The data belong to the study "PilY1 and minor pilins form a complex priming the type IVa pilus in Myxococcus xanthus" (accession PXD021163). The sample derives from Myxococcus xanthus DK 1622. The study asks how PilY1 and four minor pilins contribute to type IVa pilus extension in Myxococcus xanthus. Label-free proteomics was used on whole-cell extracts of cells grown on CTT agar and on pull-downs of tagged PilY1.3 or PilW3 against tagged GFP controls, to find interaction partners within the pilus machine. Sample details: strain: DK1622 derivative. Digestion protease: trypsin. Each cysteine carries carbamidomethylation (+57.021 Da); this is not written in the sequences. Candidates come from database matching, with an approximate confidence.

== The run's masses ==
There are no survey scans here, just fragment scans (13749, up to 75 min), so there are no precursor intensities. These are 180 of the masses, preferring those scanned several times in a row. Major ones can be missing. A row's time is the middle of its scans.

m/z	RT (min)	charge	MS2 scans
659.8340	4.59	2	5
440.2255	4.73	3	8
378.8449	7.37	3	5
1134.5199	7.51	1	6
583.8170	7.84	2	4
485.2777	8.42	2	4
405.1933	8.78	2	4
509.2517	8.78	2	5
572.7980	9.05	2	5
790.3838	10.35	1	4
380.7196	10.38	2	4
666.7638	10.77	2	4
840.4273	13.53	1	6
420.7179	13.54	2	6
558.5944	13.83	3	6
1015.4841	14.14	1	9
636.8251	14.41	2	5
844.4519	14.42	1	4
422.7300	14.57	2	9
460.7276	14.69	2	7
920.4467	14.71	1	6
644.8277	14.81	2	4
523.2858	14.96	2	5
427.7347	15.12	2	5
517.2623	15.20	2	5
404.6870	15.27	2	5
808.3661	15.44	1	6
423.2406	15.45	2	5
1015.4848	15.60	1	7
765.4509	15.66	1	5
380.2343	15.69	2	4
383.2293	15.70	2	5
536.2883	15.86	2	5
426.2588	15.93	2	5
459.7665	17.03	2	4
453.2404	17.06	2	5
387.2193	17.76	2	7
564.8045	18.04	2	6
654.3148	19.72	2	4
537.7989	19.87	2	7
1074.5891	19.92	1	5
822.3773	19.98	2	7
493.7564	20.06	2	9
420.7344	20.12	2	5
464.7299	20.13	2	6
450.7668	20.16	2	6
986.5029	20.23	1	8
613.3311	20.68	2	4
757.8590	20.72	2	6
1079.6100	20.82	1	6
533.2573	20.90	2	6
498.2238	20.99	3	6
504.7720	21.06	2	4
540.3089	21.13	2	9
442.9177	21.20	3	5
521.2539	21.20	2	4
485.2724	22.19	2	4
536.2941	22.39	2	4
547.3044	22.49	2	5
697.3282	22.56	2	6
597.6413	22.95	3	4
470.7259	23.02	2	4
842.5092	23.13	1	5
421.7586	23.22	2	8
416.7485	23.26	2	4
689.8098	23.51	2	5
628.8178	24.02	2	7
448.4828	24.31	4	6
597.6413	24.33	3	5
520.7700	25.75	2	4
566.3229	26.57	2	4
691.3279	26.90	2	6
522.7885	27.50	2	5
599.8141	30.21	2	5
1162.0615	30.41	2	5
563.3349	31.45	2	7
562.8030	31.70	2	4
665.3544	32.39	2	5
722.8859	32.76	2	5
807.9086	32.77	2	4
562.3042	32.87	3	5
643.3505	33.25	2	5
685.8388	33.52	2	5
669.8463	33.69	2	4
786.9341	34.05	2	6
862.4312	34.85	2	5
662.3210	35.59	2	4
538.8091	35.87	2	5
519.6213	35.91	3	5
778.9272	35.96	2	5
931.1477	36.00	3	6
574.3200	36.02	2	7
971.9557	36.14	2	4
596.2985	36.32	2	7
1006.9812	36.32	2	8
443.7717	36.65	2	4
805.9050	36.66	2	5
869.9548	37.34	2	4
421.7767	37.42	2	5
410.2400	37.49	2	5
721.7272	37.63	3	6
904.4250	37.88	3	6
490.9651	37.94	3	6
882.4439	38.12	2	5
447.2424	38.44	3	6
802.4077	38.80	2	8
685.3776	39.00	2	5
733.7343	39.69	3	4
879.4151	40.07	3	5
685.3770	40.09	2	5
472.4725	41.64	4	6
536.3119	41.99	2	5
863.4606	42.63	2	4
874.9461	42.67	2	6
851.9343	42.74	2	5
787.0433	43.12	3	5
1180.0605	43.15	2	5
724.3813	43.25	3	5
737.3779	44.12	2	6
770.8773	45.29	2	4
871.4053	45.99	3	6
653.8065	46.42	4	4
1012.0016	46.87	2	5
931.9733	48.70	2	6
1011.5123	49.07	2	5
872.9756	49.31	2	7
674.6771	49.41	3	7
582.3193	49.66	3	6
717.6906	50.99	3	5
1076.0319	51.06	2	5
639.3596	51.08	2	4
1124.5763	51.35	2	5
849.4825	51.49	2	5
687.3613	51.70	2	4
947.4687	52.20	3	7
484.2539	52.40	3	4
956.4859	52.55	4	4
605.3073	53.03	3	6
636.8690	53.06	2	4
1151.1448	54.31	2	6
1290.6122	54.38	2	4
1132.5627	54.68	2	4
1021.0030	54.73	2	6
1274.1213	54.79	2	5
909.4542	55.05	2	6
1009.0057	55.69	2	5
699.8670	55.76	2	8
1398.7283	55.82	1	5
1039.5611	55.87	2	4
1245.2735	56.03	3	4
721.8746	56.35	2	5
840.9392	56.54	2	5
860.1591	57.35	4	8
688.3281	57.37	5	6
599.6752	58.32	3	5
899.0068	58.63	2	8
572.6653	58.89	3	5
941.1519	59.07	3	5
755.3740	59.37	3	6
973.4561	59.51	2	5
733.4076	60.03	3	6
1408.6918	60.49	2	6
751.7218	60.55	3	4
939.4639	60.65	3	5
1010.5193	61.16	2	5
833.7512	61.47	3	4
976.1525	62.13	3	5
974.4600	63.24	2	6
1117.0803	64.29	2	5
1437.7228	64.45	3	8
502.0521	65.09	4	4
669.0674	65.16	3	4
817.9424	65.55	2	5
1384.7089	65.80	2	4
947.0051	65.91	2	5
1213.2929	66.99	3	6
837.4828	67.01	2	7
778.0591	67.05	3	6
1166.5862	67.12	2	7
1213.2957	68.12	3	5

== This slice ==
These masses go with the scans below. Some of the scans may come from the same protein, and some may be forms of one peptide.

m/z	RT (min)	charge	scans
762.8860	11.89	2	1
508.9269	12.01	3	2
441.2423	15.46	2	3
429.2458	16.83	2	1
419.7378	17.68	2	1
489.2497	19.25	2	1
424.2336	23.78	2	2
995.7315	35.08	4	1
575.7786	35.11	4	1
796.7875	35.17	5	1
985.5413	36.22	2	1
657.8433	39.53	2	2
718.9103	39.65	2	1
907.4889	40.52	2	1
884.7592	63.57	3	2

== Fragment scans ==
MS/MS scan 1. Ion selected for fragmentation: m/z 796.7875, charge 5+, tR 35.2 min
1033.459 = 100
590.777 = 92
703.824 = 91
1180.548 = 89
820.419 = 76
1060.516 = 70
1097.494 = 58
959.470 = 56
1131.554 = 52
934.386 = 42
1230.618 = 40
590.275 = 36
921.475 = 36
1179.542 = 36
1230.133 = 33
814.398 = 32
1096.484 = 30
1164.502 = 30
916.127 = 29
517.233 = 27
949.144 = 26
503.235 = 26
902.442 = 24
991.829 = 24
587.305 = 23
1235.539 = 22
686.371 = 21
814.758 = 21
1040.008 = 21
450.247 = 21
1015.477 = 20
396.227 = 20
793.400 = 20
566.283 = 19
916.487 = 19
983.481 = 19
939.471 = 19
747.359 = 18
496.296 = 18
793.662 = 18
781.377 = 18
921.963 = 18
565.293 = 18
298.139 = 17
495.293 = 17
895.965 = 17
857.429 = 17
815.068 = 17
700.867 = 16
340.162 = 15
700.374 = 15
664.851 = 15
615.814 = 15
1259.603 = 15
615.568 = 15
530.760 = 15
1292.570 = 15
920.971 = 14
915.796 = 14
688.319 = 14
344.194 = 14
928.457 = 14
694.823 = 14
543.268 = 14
Candidates:
  MGYGGHISMVMAGTQPALVHDKAPEAAQATGTDVHFQR (0.90)
Assigned peaks:
int APE 298.14
y(3) 450.25
b(10)^2 517.23
y(9)^2 530.76
y(15)^3 543.27
y(10)^2 566.28
y(4) 587.31
y(5) 686.37
y(15)^2 814.40
y(23)^3 820.42
y(7) 902.44
y(26)^3 915.80
y(26)^3 isotope 916.13
b(9) 934.39
y(27)^3 939.47
y(8) 959.47
b(10) 1033.46
y(19)^2 1040.01
y(9) 1060.52
y(10) 1131.55
b(11) 1164.50
y(23)^2 1230.13
b(12) 1235.54
y(11) 1259.60
b(13) 1292.57

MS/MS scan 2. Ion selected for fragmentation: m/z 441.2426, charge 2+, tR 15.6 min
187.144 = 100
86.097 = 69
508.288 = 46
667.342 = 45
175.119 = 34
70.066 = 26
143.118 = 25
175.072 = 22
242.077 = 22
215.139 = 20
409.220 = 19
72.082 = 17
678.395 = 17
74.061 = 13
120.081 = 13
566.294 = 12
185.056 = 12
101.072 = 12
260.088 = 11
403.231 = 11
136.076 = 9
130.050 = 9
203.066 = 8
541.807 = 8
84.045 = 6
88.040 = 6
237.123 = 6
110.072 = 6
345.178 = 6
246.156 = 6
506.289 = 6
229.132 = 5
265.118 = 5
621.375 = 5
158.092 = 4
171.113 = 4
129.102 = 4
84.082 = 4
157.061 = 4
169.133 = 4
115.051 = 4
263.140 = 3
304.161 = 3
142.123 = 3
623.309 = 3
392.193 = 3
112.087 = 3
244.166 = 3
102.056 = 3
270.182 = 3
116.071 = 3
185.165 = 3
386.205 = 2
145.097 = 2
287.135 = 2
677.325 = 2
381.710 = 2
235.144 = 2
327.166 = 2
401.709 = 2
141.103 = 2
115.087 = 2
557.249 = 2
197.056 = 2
Candidates:
  TLTYVER (0.90)
Assigned peaks:
imm(V) 72.08
a(1) 74.06
imm(E-H2O) 84.05
imm(L/I) 86.10
imm(E) 102.06
imm(R-NH3) 112.09
imm(Y) 136.08
y(1)-NH3 158.09
y(1) 175.12
a(2) 187.14
b(2) 215.14
int YV-CO 235.14
int TY-CO 237.12
int YV 263.14
int TY 265.12
y(2)-NH3 287.14
y(2) 304.16
y(6)-H2O^2 381.71
y(3)-NH3 386.21
y(3) 403.23
y(4) 566.29
y(5) 667.34

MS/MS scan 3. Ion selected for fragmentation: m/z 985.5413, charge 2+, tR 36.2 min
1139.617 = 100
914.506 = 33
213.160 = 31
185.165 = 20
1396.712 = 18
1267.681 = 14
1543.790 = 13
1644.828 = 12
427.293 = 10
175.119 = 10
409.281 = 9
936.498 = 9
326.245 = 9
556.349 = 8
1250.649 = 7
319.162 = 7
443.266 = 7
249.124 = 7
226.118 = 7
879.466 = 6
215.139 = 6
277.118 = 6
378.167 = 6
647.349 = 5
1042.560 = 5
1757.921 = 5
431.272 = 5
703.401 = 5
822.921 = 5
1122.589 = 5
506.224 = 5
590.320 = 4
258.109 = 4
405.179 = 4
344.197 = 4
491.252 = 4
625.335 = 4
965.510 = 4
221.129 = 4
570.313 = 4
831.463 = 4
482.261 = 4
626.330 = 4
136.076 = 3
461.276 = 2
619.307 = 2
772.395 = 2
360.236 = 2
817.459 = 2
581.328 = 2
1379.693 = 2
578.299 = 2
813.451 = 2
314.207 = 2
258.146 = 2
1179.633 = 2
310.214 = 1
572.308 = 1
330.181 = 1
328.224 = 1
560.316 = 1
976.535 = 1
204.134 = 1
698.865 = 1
Candidates:
  VIITFEQPQPGLSEAGKR (0.99)
Assigned peaks:
y(1) 175.12
a(2) 185.17
b(2) 213.16
int IT 215.14
int TF-CO 221.13
int QP 226.12
int TF 249.12
int EQ 258.11
int GLS 258.15
int FE 277.12
int IIT-H2O 310.21
b(3) 326.25
int IIT 328.22
y(3) 360.24
int TFE 378.17
int FEQ 405.18
b(4)-H2O 409.28
b(4) 427.29
y(4) 431.27
int ITFE 491.25
int TFEQ 506.22
b(5)-H2O 556.35
y(5) 560.32
y(11)^2 570.31
y(12)-H2O^2 625.34
y(6) 647.35
y(13)^2 698.87
b(6) 703.40
y(14)^2 772.40
b(7)-H2O 813.45
y(8) 817.46
y(15)^2 822.92
b(7) 831.46
y(16)^2 879.47
y(9) 914.51
parent-H2O^2 976.54
y(10) 1042.56
y(11)-NH3 1122.59
y(11) 1139.62
y(12)-NH3 1250.65
y(12) 1267.68
y(13)-NH3 1379.69
y(13) 1396.71
y(14) 1543.79
y(15) 1644.83
y(16) 1757.92

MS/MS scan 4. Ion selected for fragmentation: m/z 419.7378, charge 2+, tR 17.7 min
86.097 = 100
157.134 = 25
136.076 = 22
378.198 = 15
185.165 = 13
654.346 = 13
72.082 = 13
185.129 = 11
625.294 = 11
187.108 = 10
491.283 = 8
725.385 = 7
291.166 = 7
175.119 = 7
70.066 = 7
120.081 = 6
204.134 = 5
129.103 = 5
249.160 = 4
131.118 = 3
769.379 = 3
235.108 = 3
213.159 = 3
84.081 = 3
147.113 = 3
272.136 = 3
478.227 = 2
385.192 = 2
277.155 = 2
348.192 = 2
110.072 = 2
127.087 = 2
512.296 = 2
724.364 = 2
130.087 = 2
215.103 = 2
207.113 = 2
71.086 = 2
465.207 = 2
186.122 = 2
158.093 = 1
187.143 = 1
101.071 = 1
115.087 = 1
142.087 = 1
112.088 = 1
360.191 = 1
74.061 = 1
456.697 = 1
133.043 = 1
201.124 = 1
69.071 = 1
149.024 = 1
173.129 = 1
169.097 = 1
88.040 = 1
Candidates:
  LAYLSSGK (0.99)
Assigned peaks:
imm(K-NH3) 84.08
imm(L/I) 86.10
y(1)-H2O 129.10
y(1)-NH3 130.09
imm(Y) 136.08
y(1) 147.11
a(2) 157.13
int LS-CO 173.13
b(2) 185.13
y(2)-H2O 186.12
y(2)-NH3 187.11
int LS 201.12
y(2) 204.13
int AY-CO 207.11
int AY 235.11
int YL-CO 249.16
int YL 277.16
y(3) 291.17
b(3) 348.19
y(4)-H2O 360.19
y(4) 378.20
y(5) 491.28
y(6) 654.35
y(7) 725.39

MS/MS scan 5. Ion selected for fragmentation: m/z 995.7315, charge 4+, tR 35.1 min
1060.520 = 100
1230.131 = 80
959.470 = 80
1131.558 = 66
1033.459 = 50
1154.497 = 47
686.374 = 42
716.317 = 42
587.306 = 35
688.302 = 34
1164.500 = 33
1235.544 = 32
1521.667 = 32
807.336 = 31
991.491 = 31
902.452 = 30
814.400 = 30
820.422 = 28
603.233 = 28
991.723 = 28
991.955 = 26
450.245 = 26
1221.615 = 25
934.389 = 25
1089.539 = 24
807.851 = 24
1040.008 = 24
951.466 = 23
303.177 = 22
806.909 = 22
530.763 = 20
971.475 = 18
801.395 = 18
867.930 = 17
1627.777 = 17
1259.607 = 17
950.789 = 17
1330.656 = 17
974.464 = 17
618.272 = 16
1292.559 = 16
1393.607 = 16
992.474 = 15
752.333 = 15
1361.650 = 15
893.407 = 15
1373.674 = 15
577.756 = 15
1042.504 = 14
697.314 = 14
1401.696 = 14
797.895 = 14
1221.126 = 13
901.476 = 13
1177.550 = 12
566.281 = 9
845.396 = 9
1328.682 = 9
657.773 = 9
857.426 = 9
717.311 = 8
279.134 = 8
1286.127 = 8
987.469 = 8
The same neutral mass as scan 1, at another charge and at about the same time. Recurring here: scan 1's y(9)^2, y(10), y(10)^2, y(11), y(15)^2, y(19)^2, y(23)^2 and y(23)^3.
Candidates:
  MGYGGHISMVMAGTQPALVHDKAPEAAQATGTDVHFQR (0.99)
Assigned peaks:
y(2) 303.18
y(3) 450.25
y(9)^2 530.76
y(10)^2 566.28
y(4) 587.31
b(6) 603.23
b(12)^2 618.27
y(5) 686.37
b(14)-H2O^2 688.30
b(14)^2 697.31
b(7) 716.32
b(15)-H2O^2 752.33
y(6) 801.40
y(15)^2 814.40
y(23)^3 820.42
b(17)^2 845.40
b(18)-NH3^2 893.41
y(7) 902.45
b(9) 934.39
b(19)^2 951.47
y(8) 959.47
y(18)^2 971.48
parent-NH3^4 991.49
b(10) 1033.46
y(19)^2 1040.01
y(9)-H2O 1042.50
y(9) 1060.52
y(20)^2 1089.54
y(10) 1131.56
b(11) 1164.50
b(35)^3 1177.55
y(23)-H2O^2 1221.13
y(23)-NH3^2 1221.62
y(23)^2 1230.13
b(12) 1235.54
y(11) 1259.61
b(13) 1292.56
y(12) 1330.66
b(14) 1393.61
y(13) 1401.70
b(15) 1521.67
y(15) 1627.78

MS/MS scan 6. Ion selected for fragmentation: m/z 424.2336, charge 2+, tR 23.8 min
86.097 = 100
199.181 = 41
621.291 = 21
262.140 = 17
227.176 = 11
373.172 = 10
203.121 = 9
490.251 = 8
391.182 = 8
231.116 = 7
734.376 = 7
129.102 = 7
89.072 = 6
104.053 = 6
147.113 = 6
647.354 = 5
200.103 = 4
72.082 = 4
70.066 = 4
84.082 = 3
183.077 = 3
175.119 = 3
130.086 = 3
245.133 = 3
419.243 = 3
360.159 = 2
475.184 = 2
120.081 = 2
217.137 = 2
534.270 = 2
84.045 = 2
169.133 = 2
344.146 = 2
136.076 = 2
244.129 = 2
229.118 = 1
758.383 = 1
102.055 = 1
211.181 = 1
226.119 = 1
Candidates:
  LLMVEDK (0.99)
Assigned peaks:
imm(V) 72.08
imm(E-H2O) 84.05
imm(K-NH3) 84.08
imm(L/I) 86.10
imm(E) 102.06
imm(M) 104.05
y(1)-H2O 129.10
y(1)-NH3 130.09
y(1) 147.11
a(2) 199.18
int MV-CO 203.12
int LM-CO 217.14
b(2) 227.18
int VE 229.12
int MV 231.12
y(2)-H2O 244.13
int LM 245.13
y(2) 262.14
int VED 344.15
int MVE 360.16
y(3)-H2O 373.17
y(3) 391.18
int MVED 475.18
y(4) 490.25
y(5) 621.29
y(6) 734.38

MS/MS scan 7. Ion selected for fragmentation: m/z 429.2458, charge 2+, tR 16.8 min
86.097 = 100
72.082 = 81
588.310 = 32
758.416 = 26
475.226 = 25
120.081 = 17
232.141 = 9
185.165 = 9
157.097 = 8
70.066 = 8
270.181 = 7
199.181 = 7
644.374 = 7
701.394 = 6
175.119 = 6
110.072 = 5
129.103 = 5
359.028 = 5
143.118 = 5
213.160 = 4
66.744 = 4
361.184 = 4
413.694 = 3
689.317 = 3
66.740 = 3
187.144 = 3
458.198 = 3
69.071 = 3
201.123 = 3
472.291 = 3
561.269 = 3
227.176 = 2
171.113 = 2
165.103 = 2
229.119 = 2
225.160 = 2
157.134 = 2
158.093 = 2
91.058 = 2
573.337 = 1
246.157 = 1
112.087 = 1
Candidates:
  VGIINEGR (0.99)
Assigned peaks:
imm(V) 72.08
imm(L/I) 86.10
imm(R-NH3) 112.09
a(2) 129.10
int GI-CO 143.12
b(2) 157.10
y(1)-NH3 158.09
int GI 171.11
y(1) 175.12
int II-CO 199.18
int II 227.18
y(2) 232.14
b(3) 270.18
y(3) 361.18
y(4)-NH3 458.20
y(4) 475.23
y(5) 588.31
y(6) 701.39
y(7) 758.42

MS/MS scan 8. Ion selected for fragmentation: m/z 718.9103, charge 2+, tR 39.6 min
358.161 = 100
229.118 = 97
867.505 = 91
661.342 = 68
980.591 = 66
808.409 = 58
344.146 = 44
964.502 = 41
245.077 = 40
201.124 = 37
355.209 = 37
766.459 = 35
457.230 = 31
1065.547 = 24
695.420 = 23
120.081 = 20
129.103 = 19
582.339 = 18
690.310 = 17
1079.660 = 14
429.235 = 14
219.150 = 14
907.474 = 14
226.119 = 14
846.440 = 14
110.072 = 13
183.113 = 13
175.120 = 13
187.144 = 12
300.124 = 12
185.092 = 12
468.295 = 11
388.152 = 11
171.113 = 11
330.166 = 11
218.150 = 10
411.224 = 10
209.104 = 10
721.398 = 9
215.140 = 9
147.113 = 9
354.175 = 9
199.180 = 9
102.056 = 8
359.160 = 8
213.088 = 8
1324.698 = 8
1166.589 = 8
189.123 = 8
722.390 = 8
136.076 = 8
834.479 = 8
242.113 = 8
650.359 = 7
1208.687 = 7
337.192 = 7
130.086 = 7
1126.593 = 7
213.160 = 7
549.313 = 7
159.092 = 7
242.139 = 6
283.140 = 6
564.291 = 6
Candidates:
  IDEVLTALNLHAK (0.99)
Assigned peaks:
imm(E) 102.06
imm(H) 110.07
y(1)-H2O 129.10
y(1)-NH3 130.09
y(1) 147.11
int LT-CO 187.14
a(2) 201.12
int HA 209.10
int VL 213.16
int LT 215.14
y(2) 218.15
b(2) 229.12
int DE 245.08
a(3) 330.17
int DEV 344.15
y(3) 355.21
b(3) 358.16
a(4) 429.24
b(4) 457.23
y(4) 468.30
y(5) 582.34
y(6) 695.42
y(7) 766.46
y(8) 867.51
y(9) 980.59
y(10) 1079.66
Probable second peptide in the scan: IGTTTGVFPGGFAGR, 2+, precursor 719.38. Ions: b(2) 171.11, y(1) 175.12, y(6) 564.29, y(7) 661.34, y(8) 808.41, y(9) 907.47, y(10) 964.50, y(11) 1065.55

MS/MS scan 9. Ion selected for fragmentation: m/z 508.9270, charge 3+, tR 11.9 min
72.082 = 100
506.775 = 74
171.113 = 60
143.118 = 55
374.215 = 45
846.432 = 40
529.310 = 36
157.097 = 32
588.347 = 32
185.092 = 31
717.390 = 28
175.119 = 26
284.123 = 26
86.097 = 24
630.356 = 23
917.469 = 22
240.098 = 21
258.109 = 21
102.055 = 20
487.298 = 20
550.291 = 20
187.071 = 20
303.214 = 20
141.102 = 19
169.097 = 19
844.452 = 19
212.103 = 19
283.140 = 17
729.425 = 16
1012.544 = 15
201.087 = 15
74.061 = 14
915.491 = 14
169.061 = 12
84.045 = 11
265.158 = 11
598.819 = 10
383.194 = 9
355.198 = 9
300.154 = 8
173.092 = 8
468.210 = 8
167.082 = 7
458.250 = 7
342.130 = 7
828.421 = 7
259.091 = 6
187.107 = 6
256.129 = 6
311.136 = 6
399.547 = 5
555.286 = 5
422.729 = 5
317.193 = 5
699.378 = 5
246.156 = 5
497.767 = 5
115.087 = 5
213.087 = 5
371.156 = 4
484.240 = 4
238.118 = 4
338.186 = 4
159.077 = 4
Candidates:
  EGAAPSPADVTPEKR (0.99)
Assigned peaks:
imm(V) 72.08
imm(T) 74.06
imm(E-H2O) 84.05
a(1) 102.06
int AP-CO 141.10
int PS-CO 157.10
a(2) 159.08
int PS-H2O 167.08
b(2)-H2O 169.06
int AP 169.10
y(1) 175.12
int PS 185.09
b(2) 187.07
int APS-H2O 238.12
b(3)-H2O 240.10
int APS 256.13
b(3) 258.11
y(4)^2 265.16
int PAD 284.12
y(2) 303.21
b(4)-H2O 311.14
int PEK 355.20
int SPAD 371.16
int PADV 383.19
y(7)^2 422.73
y(8)^2 458.25
int PSPAD 468.21
int PADVT 484.24
y(9)-H2O^2 497.77
y(9)^2 506.78
y(4) 529.31
y(10)^2 550.29
y(11)^2 598.82
y(5) 630.36
y(6) 729.43
y(7) 844.45
y(8) 915.49
y(9) 1012.54

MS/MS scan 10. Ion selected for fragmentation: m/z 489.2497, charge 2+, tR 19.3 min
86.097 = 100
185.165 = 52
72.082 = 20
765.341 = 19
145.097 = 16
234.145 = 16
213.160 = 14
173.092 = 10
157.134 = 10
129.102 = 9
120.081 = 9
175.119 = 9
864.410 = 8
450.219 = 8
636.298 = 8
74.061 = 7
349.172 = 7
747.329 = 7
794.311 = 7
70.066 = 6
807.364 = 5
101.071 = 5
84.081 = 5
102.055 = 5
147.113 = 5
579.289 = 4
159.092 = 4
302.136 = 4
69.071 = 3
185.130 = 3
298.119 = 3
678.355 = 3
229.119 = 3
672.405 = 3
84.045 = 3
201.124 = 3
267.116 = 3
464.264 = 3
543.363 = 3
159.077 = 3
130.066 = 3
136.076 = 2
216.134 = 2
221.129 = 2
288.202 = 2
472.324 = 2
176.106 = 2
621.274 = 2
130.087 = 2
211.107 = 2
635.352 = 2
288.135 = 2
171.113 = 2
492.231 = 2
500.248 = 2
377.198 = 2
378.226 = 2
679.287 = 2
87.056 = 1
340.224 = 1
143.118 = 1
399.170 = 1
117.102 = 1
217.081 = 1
Candidates:
  IVEWTDSK (0.99)
Assigned peaks:
imm(V) 72.08
imm(T) 74.06
imm(E-H2O) 84.05
imm(K-NH3) 84.08
imm(L/I) 86.10
imm(E) 102.06
y(1)-H2O 129.10
y(1)-NH3 130.09
y(1) 147.11
imm(W) 159.09
a(2) 185.17
int VE-CO 201.12
int VE-H2O 211.11
b(2) 213.16
y(2)-H2O 216.13
int TD 217.08
int VE 229.12
y(2) 234.15
int WT 288.14
y(3) 349.17
y(4) 450.22
y(5) 636.30
y(6)-H2O 747.33
y(6) 765.34
y(7) 864.41

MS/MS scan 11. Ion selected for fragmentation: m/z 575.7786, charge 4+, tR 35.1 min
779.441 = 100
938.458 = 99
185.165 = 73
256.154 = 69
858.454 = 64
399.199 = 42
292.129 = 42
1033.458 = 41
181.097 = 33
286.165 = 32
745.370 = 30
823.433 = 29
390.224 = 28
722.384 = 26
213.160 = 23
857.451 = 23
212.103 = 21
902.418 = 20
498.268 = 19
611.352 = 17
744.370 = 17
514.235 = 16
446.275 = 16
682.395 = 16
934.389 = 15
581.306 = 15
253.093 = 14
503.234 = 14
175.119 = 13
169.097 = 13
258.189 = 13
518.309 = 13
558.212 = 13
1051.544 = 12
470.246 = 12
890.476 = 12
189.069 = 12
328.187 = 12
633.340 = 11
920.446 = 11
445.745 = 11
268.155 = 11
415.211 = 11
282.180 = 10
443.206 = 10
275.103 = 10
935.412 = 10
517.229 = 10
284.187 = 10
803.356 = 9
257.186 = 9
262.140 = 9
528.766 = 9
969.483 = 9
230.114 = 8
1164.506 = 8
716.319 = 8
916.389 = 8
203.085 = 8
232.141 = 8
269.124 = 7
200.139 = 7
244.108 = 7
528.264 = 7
Compared with scan 5, this peptide measures about 1679.81 Da lighter. Recurring here: scan 5's b(7), b(9), b(10) and b(11). Moved by the same mass, divided by the ion's charge: scan 5's y(23)^2 to 390.22 (y(7)^2 here).
Candidates:
  MGYGGHISMVMAGTQPALVHDK (0.99)
Assigned peaks:
b(2) 189.07
int AGT-H2O 212.10
int AGT 230.11
y(2) 262.14
int PAL 282.18
y(7)^2 390.22
y(3) 399.20
y(8)-NH3^2 445.75
y(4) 498.27
b(10)^2 517.23
int PALVH 518.31
y(20)^4 528.77
y(5) 611.35
int PALVHD 633.34
y(6) 682.40
b(7) 716.32
y(7) 779.44
b(8) 803.36
y(8)-NH3 890.48
b(9)-H2O 916.39
b(9) 934.39
b(10) 1033.46
b(11) 1164.51

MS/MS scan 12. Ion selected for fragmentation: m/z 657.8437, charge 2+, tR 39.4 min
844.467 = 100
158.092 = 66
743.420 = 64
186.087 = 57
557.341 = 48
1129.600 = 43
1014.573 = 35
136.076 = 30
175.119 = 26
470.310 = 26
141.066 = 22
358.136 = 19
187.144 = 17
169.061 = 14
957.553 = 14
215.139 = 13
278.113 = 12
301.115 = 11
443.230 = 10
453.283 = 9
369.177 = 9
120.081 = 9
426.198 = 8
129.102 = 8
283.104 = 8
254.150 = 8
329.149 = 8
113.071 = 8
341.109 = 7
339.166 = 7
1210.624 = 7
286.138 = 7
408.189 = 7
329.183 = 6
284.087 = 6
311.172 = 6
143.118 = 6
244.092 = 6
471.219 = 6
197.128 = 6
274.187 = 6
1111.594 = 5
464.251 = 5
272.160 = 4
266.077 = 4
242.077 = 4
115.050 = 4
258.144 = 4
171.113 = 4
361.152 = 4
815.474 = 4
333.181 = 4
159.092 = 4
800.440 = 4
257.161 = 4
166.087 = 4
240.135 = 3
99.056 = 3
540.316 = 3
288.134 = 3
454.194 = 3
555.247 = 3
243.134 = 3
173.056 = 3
Candidates:
  NADGLTWSPVVR (0.99)
Assigned peaks:
int GL-CO 143.12
a(2) 158.09
imm(W) 159.09
b(2)-NH3 169.06
int GL 171.11
int DG 173.06
y(1) 175.12
b(2) 186.09
int LT-CO 187.14
int PV 197.13
int LT 215.14
int ADG 244.09
int GLT-H2O 254.15
y(2)-NH3 257.16
int GLT 272.16
y(2) 274.19
b(3)-H2O 283.10
b(3)-NH3 284.09
int DGL 286.14
int TW 288.13
b(3) 301.12
b(4)-NH3 341.11
b(4) 358.14
y(4)-NH3 453.28
b(5)-NH3 454.19
y(4) 470.31
b(5) 471.22
y(5)-NH3 540.32
b(6)-NH3 555.25
y(5) 557.34
y(6) 743.42
y(7) 844.47
y(8) 957.55
y(9) 1014.57
y(10)-H2O 1111.59
y(10) 1129.60

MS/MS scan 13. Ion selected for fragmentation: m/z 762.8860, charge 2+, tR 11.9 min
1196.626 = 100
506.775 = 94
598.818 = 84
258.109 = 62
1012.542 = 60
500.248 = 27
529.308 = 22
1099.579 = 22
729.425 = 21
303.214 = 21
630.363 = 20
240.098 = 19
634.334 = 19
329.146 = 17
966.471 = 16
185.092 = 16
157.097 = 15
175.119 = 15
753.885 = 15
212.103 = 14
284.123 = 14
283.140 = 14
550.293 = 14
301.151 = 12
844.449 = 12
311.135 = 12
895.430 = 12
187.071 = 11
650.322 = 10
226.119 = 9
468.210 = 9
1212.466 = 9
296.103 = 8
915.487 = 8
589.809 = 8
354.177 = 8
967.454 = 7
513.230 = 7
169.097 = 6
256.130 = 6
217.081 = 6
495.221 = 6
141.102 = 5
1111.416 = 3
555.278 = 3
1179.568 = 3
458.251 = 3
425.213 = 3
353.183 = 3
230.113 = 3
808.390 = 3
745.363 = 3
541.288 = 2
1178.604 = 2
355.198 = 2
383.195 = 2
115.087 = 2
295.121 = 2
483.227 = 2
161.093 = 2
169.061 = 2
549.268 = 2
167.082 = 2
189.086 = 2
Same neutral mass as scan 9, at another charge and at about the same time. Recurring here: that scan's y(6), y(7), y(8), y(8)^2, y(9), y(9)^2, y(10)^2 and y(11)^2.
Candidates:
  EGAAPSPADVTPEKR (0.99)
Assigned peaks:
int AP-CO 141.10
int PS-CO 157.10
int PS-H2O 167.08
b(2)-H2O 169.06
int AP 169.10
y(1) 175.12
int PS 185.09
b(2) 187.07
a(3) 230.11
b(3)-H2O 240.10
int APS 256.13
b(3) 258.11
int PAD 284.12
a(4) 301.15
y(2) 303.21
b(4)-H2O 311.14
b(4) 329.15
int APSP 353.18
int PEK 355.20
int PADV 383.20
y(8)^2 458.25
int PSPAD 468.21
b(6)-H2O 495.22
y(9)^2 506.78
b(6) 513.23
y(4) 529.31
y(10)-H2O^2 541.29
y(10)^2 550.29
y(11)-H2O^2 589.81
y(11)^2 598.82
y(5) 630.36
y(12)^2 634.33
y(6) 729.43
parent-H2O^2 753.89
y(7) 844.45
y(8) 915.49
y(9) 1012.54
y(10) 1099.58
y(11)-H2O 1178.60
y(11) 1196.63

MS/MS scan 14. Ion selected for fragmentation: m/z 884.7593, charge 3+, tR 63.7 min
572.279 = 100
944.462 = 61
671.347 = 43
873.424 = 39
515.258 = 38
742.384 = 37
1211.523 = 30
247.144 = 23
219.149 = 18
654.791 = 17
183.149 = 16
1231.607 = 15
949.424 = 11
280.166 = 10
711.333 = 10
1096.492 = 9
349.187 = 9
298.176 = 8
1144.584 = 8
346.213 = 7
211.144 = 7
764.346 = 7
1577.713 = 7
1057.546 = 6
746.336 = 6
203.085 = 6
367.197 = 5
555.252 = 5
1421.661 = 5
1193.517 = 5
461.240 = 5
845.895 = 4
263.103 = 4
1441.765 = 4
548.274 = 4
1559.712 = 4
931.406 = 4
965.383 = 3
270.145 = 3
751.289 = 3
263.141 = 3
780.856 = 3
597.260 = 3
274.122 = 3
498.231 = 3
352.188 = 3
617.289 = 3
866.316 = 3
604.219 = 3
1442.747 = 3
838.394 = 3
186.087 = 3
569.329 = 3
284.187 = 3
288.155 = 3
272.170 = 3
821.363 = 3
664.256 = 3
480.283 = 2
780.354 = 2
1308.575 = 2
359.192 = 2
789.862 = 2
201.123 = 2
Candidates:
  FVVDSSEGQFDPISSIAMAVGPQDR (0.99)
Assigned peaks:
int PI-CO 183.15
int GQ 186.09
int IS 201.12
int AM 203.09
int PI 211.14
a(2) 219.15
b(2) 247.14
int FD 263.10
int ISS-H2O 270.15
int AMA 274.12
int PIS-H2O 280.17
int ISS 288.16
int PIS 298.18
b(3) 346.21
int SSIA 359.19
b(4) 461.24
y(4)-NH3 498.23
y(4) 515.26
b(5) 548.27
y(5)-NH3 555.25
int PISSIA 569.33
y(5) 572.28
b(6)-H2O 617.29
y(6) 671.35
y(7) 742.38
b(7)-H2O 746.34
b(7) 764.35
b(8) 821.36
y(8) 873.42
y(9) 944.46
b(9) 949.42
y(10) 1057.55
b(10) 1096.49
y(11) 1144.58
b(11)-H2O 1193.52
b(11) 1211.52
y(12) 1231.61
b(12) 1308.58
b(13) 1421.66
b(15)-H2O 1577.71

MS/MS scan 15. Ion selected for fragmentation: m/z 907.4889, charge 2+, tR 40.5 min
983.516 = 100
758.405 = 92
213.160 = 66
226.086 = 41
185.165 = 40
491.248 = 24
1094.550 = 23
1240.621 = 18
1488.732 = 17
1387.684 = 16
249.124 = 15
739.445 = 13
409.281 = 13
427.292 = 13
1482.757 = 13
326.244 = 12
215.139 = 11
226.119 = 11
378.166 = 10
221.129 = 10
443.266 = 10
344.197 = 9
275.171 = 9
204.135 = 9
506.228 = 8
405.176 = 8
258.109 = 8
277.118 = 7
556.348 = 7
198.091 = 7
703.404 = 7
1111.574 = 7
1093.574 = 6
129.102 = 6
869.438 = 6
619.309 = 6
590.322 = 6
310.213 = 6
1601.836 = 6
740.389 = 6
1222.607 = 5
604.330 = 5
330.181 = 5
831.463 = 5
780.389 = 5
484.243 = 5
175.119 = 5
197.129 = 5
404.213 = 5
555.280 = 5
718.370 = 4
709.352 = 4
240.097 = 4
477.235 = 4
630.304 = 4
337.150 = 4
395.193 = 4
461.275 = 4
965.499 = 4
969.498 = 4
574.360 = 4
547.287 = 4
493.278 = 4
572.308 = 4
Against scan 3, the neutral mass is about 156.10 Da lighter. Shared peaks include that scan's b(2), b(3), b(4), b(6) and b(7). Shifted by that mass: that scan's y(3) to 204.14 (y(2) here), y(4) to 275.17 (y(3) here), y(5) to 404.21 (y(4) here), y(6) to 491.25 (y(5) here), y(9) to 758.41 (y(8) here).
Candidates:
  VIITFEQPQPGLSEAGK (0.99)
Assigned peaks:
y(1)-H2O 129.10
a(2) 185.17
int IT-H2O 197.13
y(2) 204.14
b(2) 213.16
int IT 215.14
int TF-CO 221.13
int QP 226.12
int EQ-H2O 240.10
int TF 249.12
int EQ 258.11
y(3) 275.17
int FE 277.12
b(3) 326.24
int TFE 378.17
y(4) 404.21
int FEQ 405.18
b(4)-H2O 409.28
b(4) 427.29
int PGLSE 484.24
y(5) 491.25
int PQPGL 493.28
int TFEQ 506.23
y(11)-H2O^2 547.29
int PGLSEA 555.28
b(5)-H2O 556.35
b(5) 574.36
y(6) 604.33
b(6) 703.40
y(8)-H2O 740.39
y(8) 758.41
b(7) 831.46
y(9)-NH3 869.44
y(10)-H2O 965.50
y(10) 983.52
y(11)-H2O 1093.57
y(11)-NH3 1094.55
y(11) 1111.57
y(12)-H2O 1222.61
y(12) 1240.62
y(13) 1387.68
y(14) 1488.73

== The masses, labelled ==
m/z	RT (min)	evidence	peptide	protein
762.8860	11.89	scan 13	EGAAPSPADVTPEKR	encC
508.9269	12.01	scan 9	EGAAPSPADVTPEKR	encC
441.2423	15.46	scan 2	TLTYVER	ABC transporter, ATP-binding protein (Q1DEV0)
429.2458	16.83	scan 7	VGIINEGR	ABC transporter, ATP-binding protein (Q1DEV0)
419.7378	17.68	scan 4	LAYLSSGK	Lipoprotein (Q1DCM4)
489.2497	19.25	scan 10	IVEWTDSK	Vitamin K epoxide reductase family/thioredoxin domain protein (Q1CYQ9)
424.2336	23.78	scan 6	LLMVEDK	ABC transporter, ATP-binding protein (Q1DEV0)
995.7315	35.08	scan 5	MGYGGHISMVMAGTQPALVHDKAPEAAQATGTDVHFQR	Lipoprotein (Q1DCM4)
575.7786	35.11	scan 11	MGYGGHISMVMAGTQPALVHDK	Lipoprotein (Q1DCM4)
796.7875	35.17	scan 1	MGYGGHISMVMAGTQPALVHDKAPEAAQATGTDVHFQR	Lipoprotein (Q1DCM4)
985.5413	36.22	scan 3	VIITFEQPQPGLSEAGKR	ABC transporter, ATP-binding protein (Q1DEV0)
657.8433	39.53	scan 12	NADGLTWSPVVR	Lipoprotein (Q1DCM4)
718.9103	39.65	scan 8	IDEVLTALNLHAK	ABC transporter, ATP-binding protein (Q1DEV0)
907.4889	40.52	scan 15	VIITFEQPQPGLSEAGK	ABC transporter, ATP-binding protein (Q1DEV0)
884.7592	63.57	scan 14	FVVDSSEGQFDPISSIAMAVGPQDR	Lipoprotein (Q1DCM4)

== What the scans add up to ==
- Scans 1, 4, 5, 11, 12 and 14: 5 peptides of Lipoprotein (MXAN_1342, Q1DCM4). These scans cover residues 44-68, 239-276, 278-289 and 418-425 of its 448 residues.
- Scans 2, 3, 6, 7, 8 and 15: 6 peptides of ABC transporter, ATP-binding protein (MXAN_0554, Q1DEV0). These scans cover residues 115-127, 204-218, 230-247 and 258-264 of its 310 residues.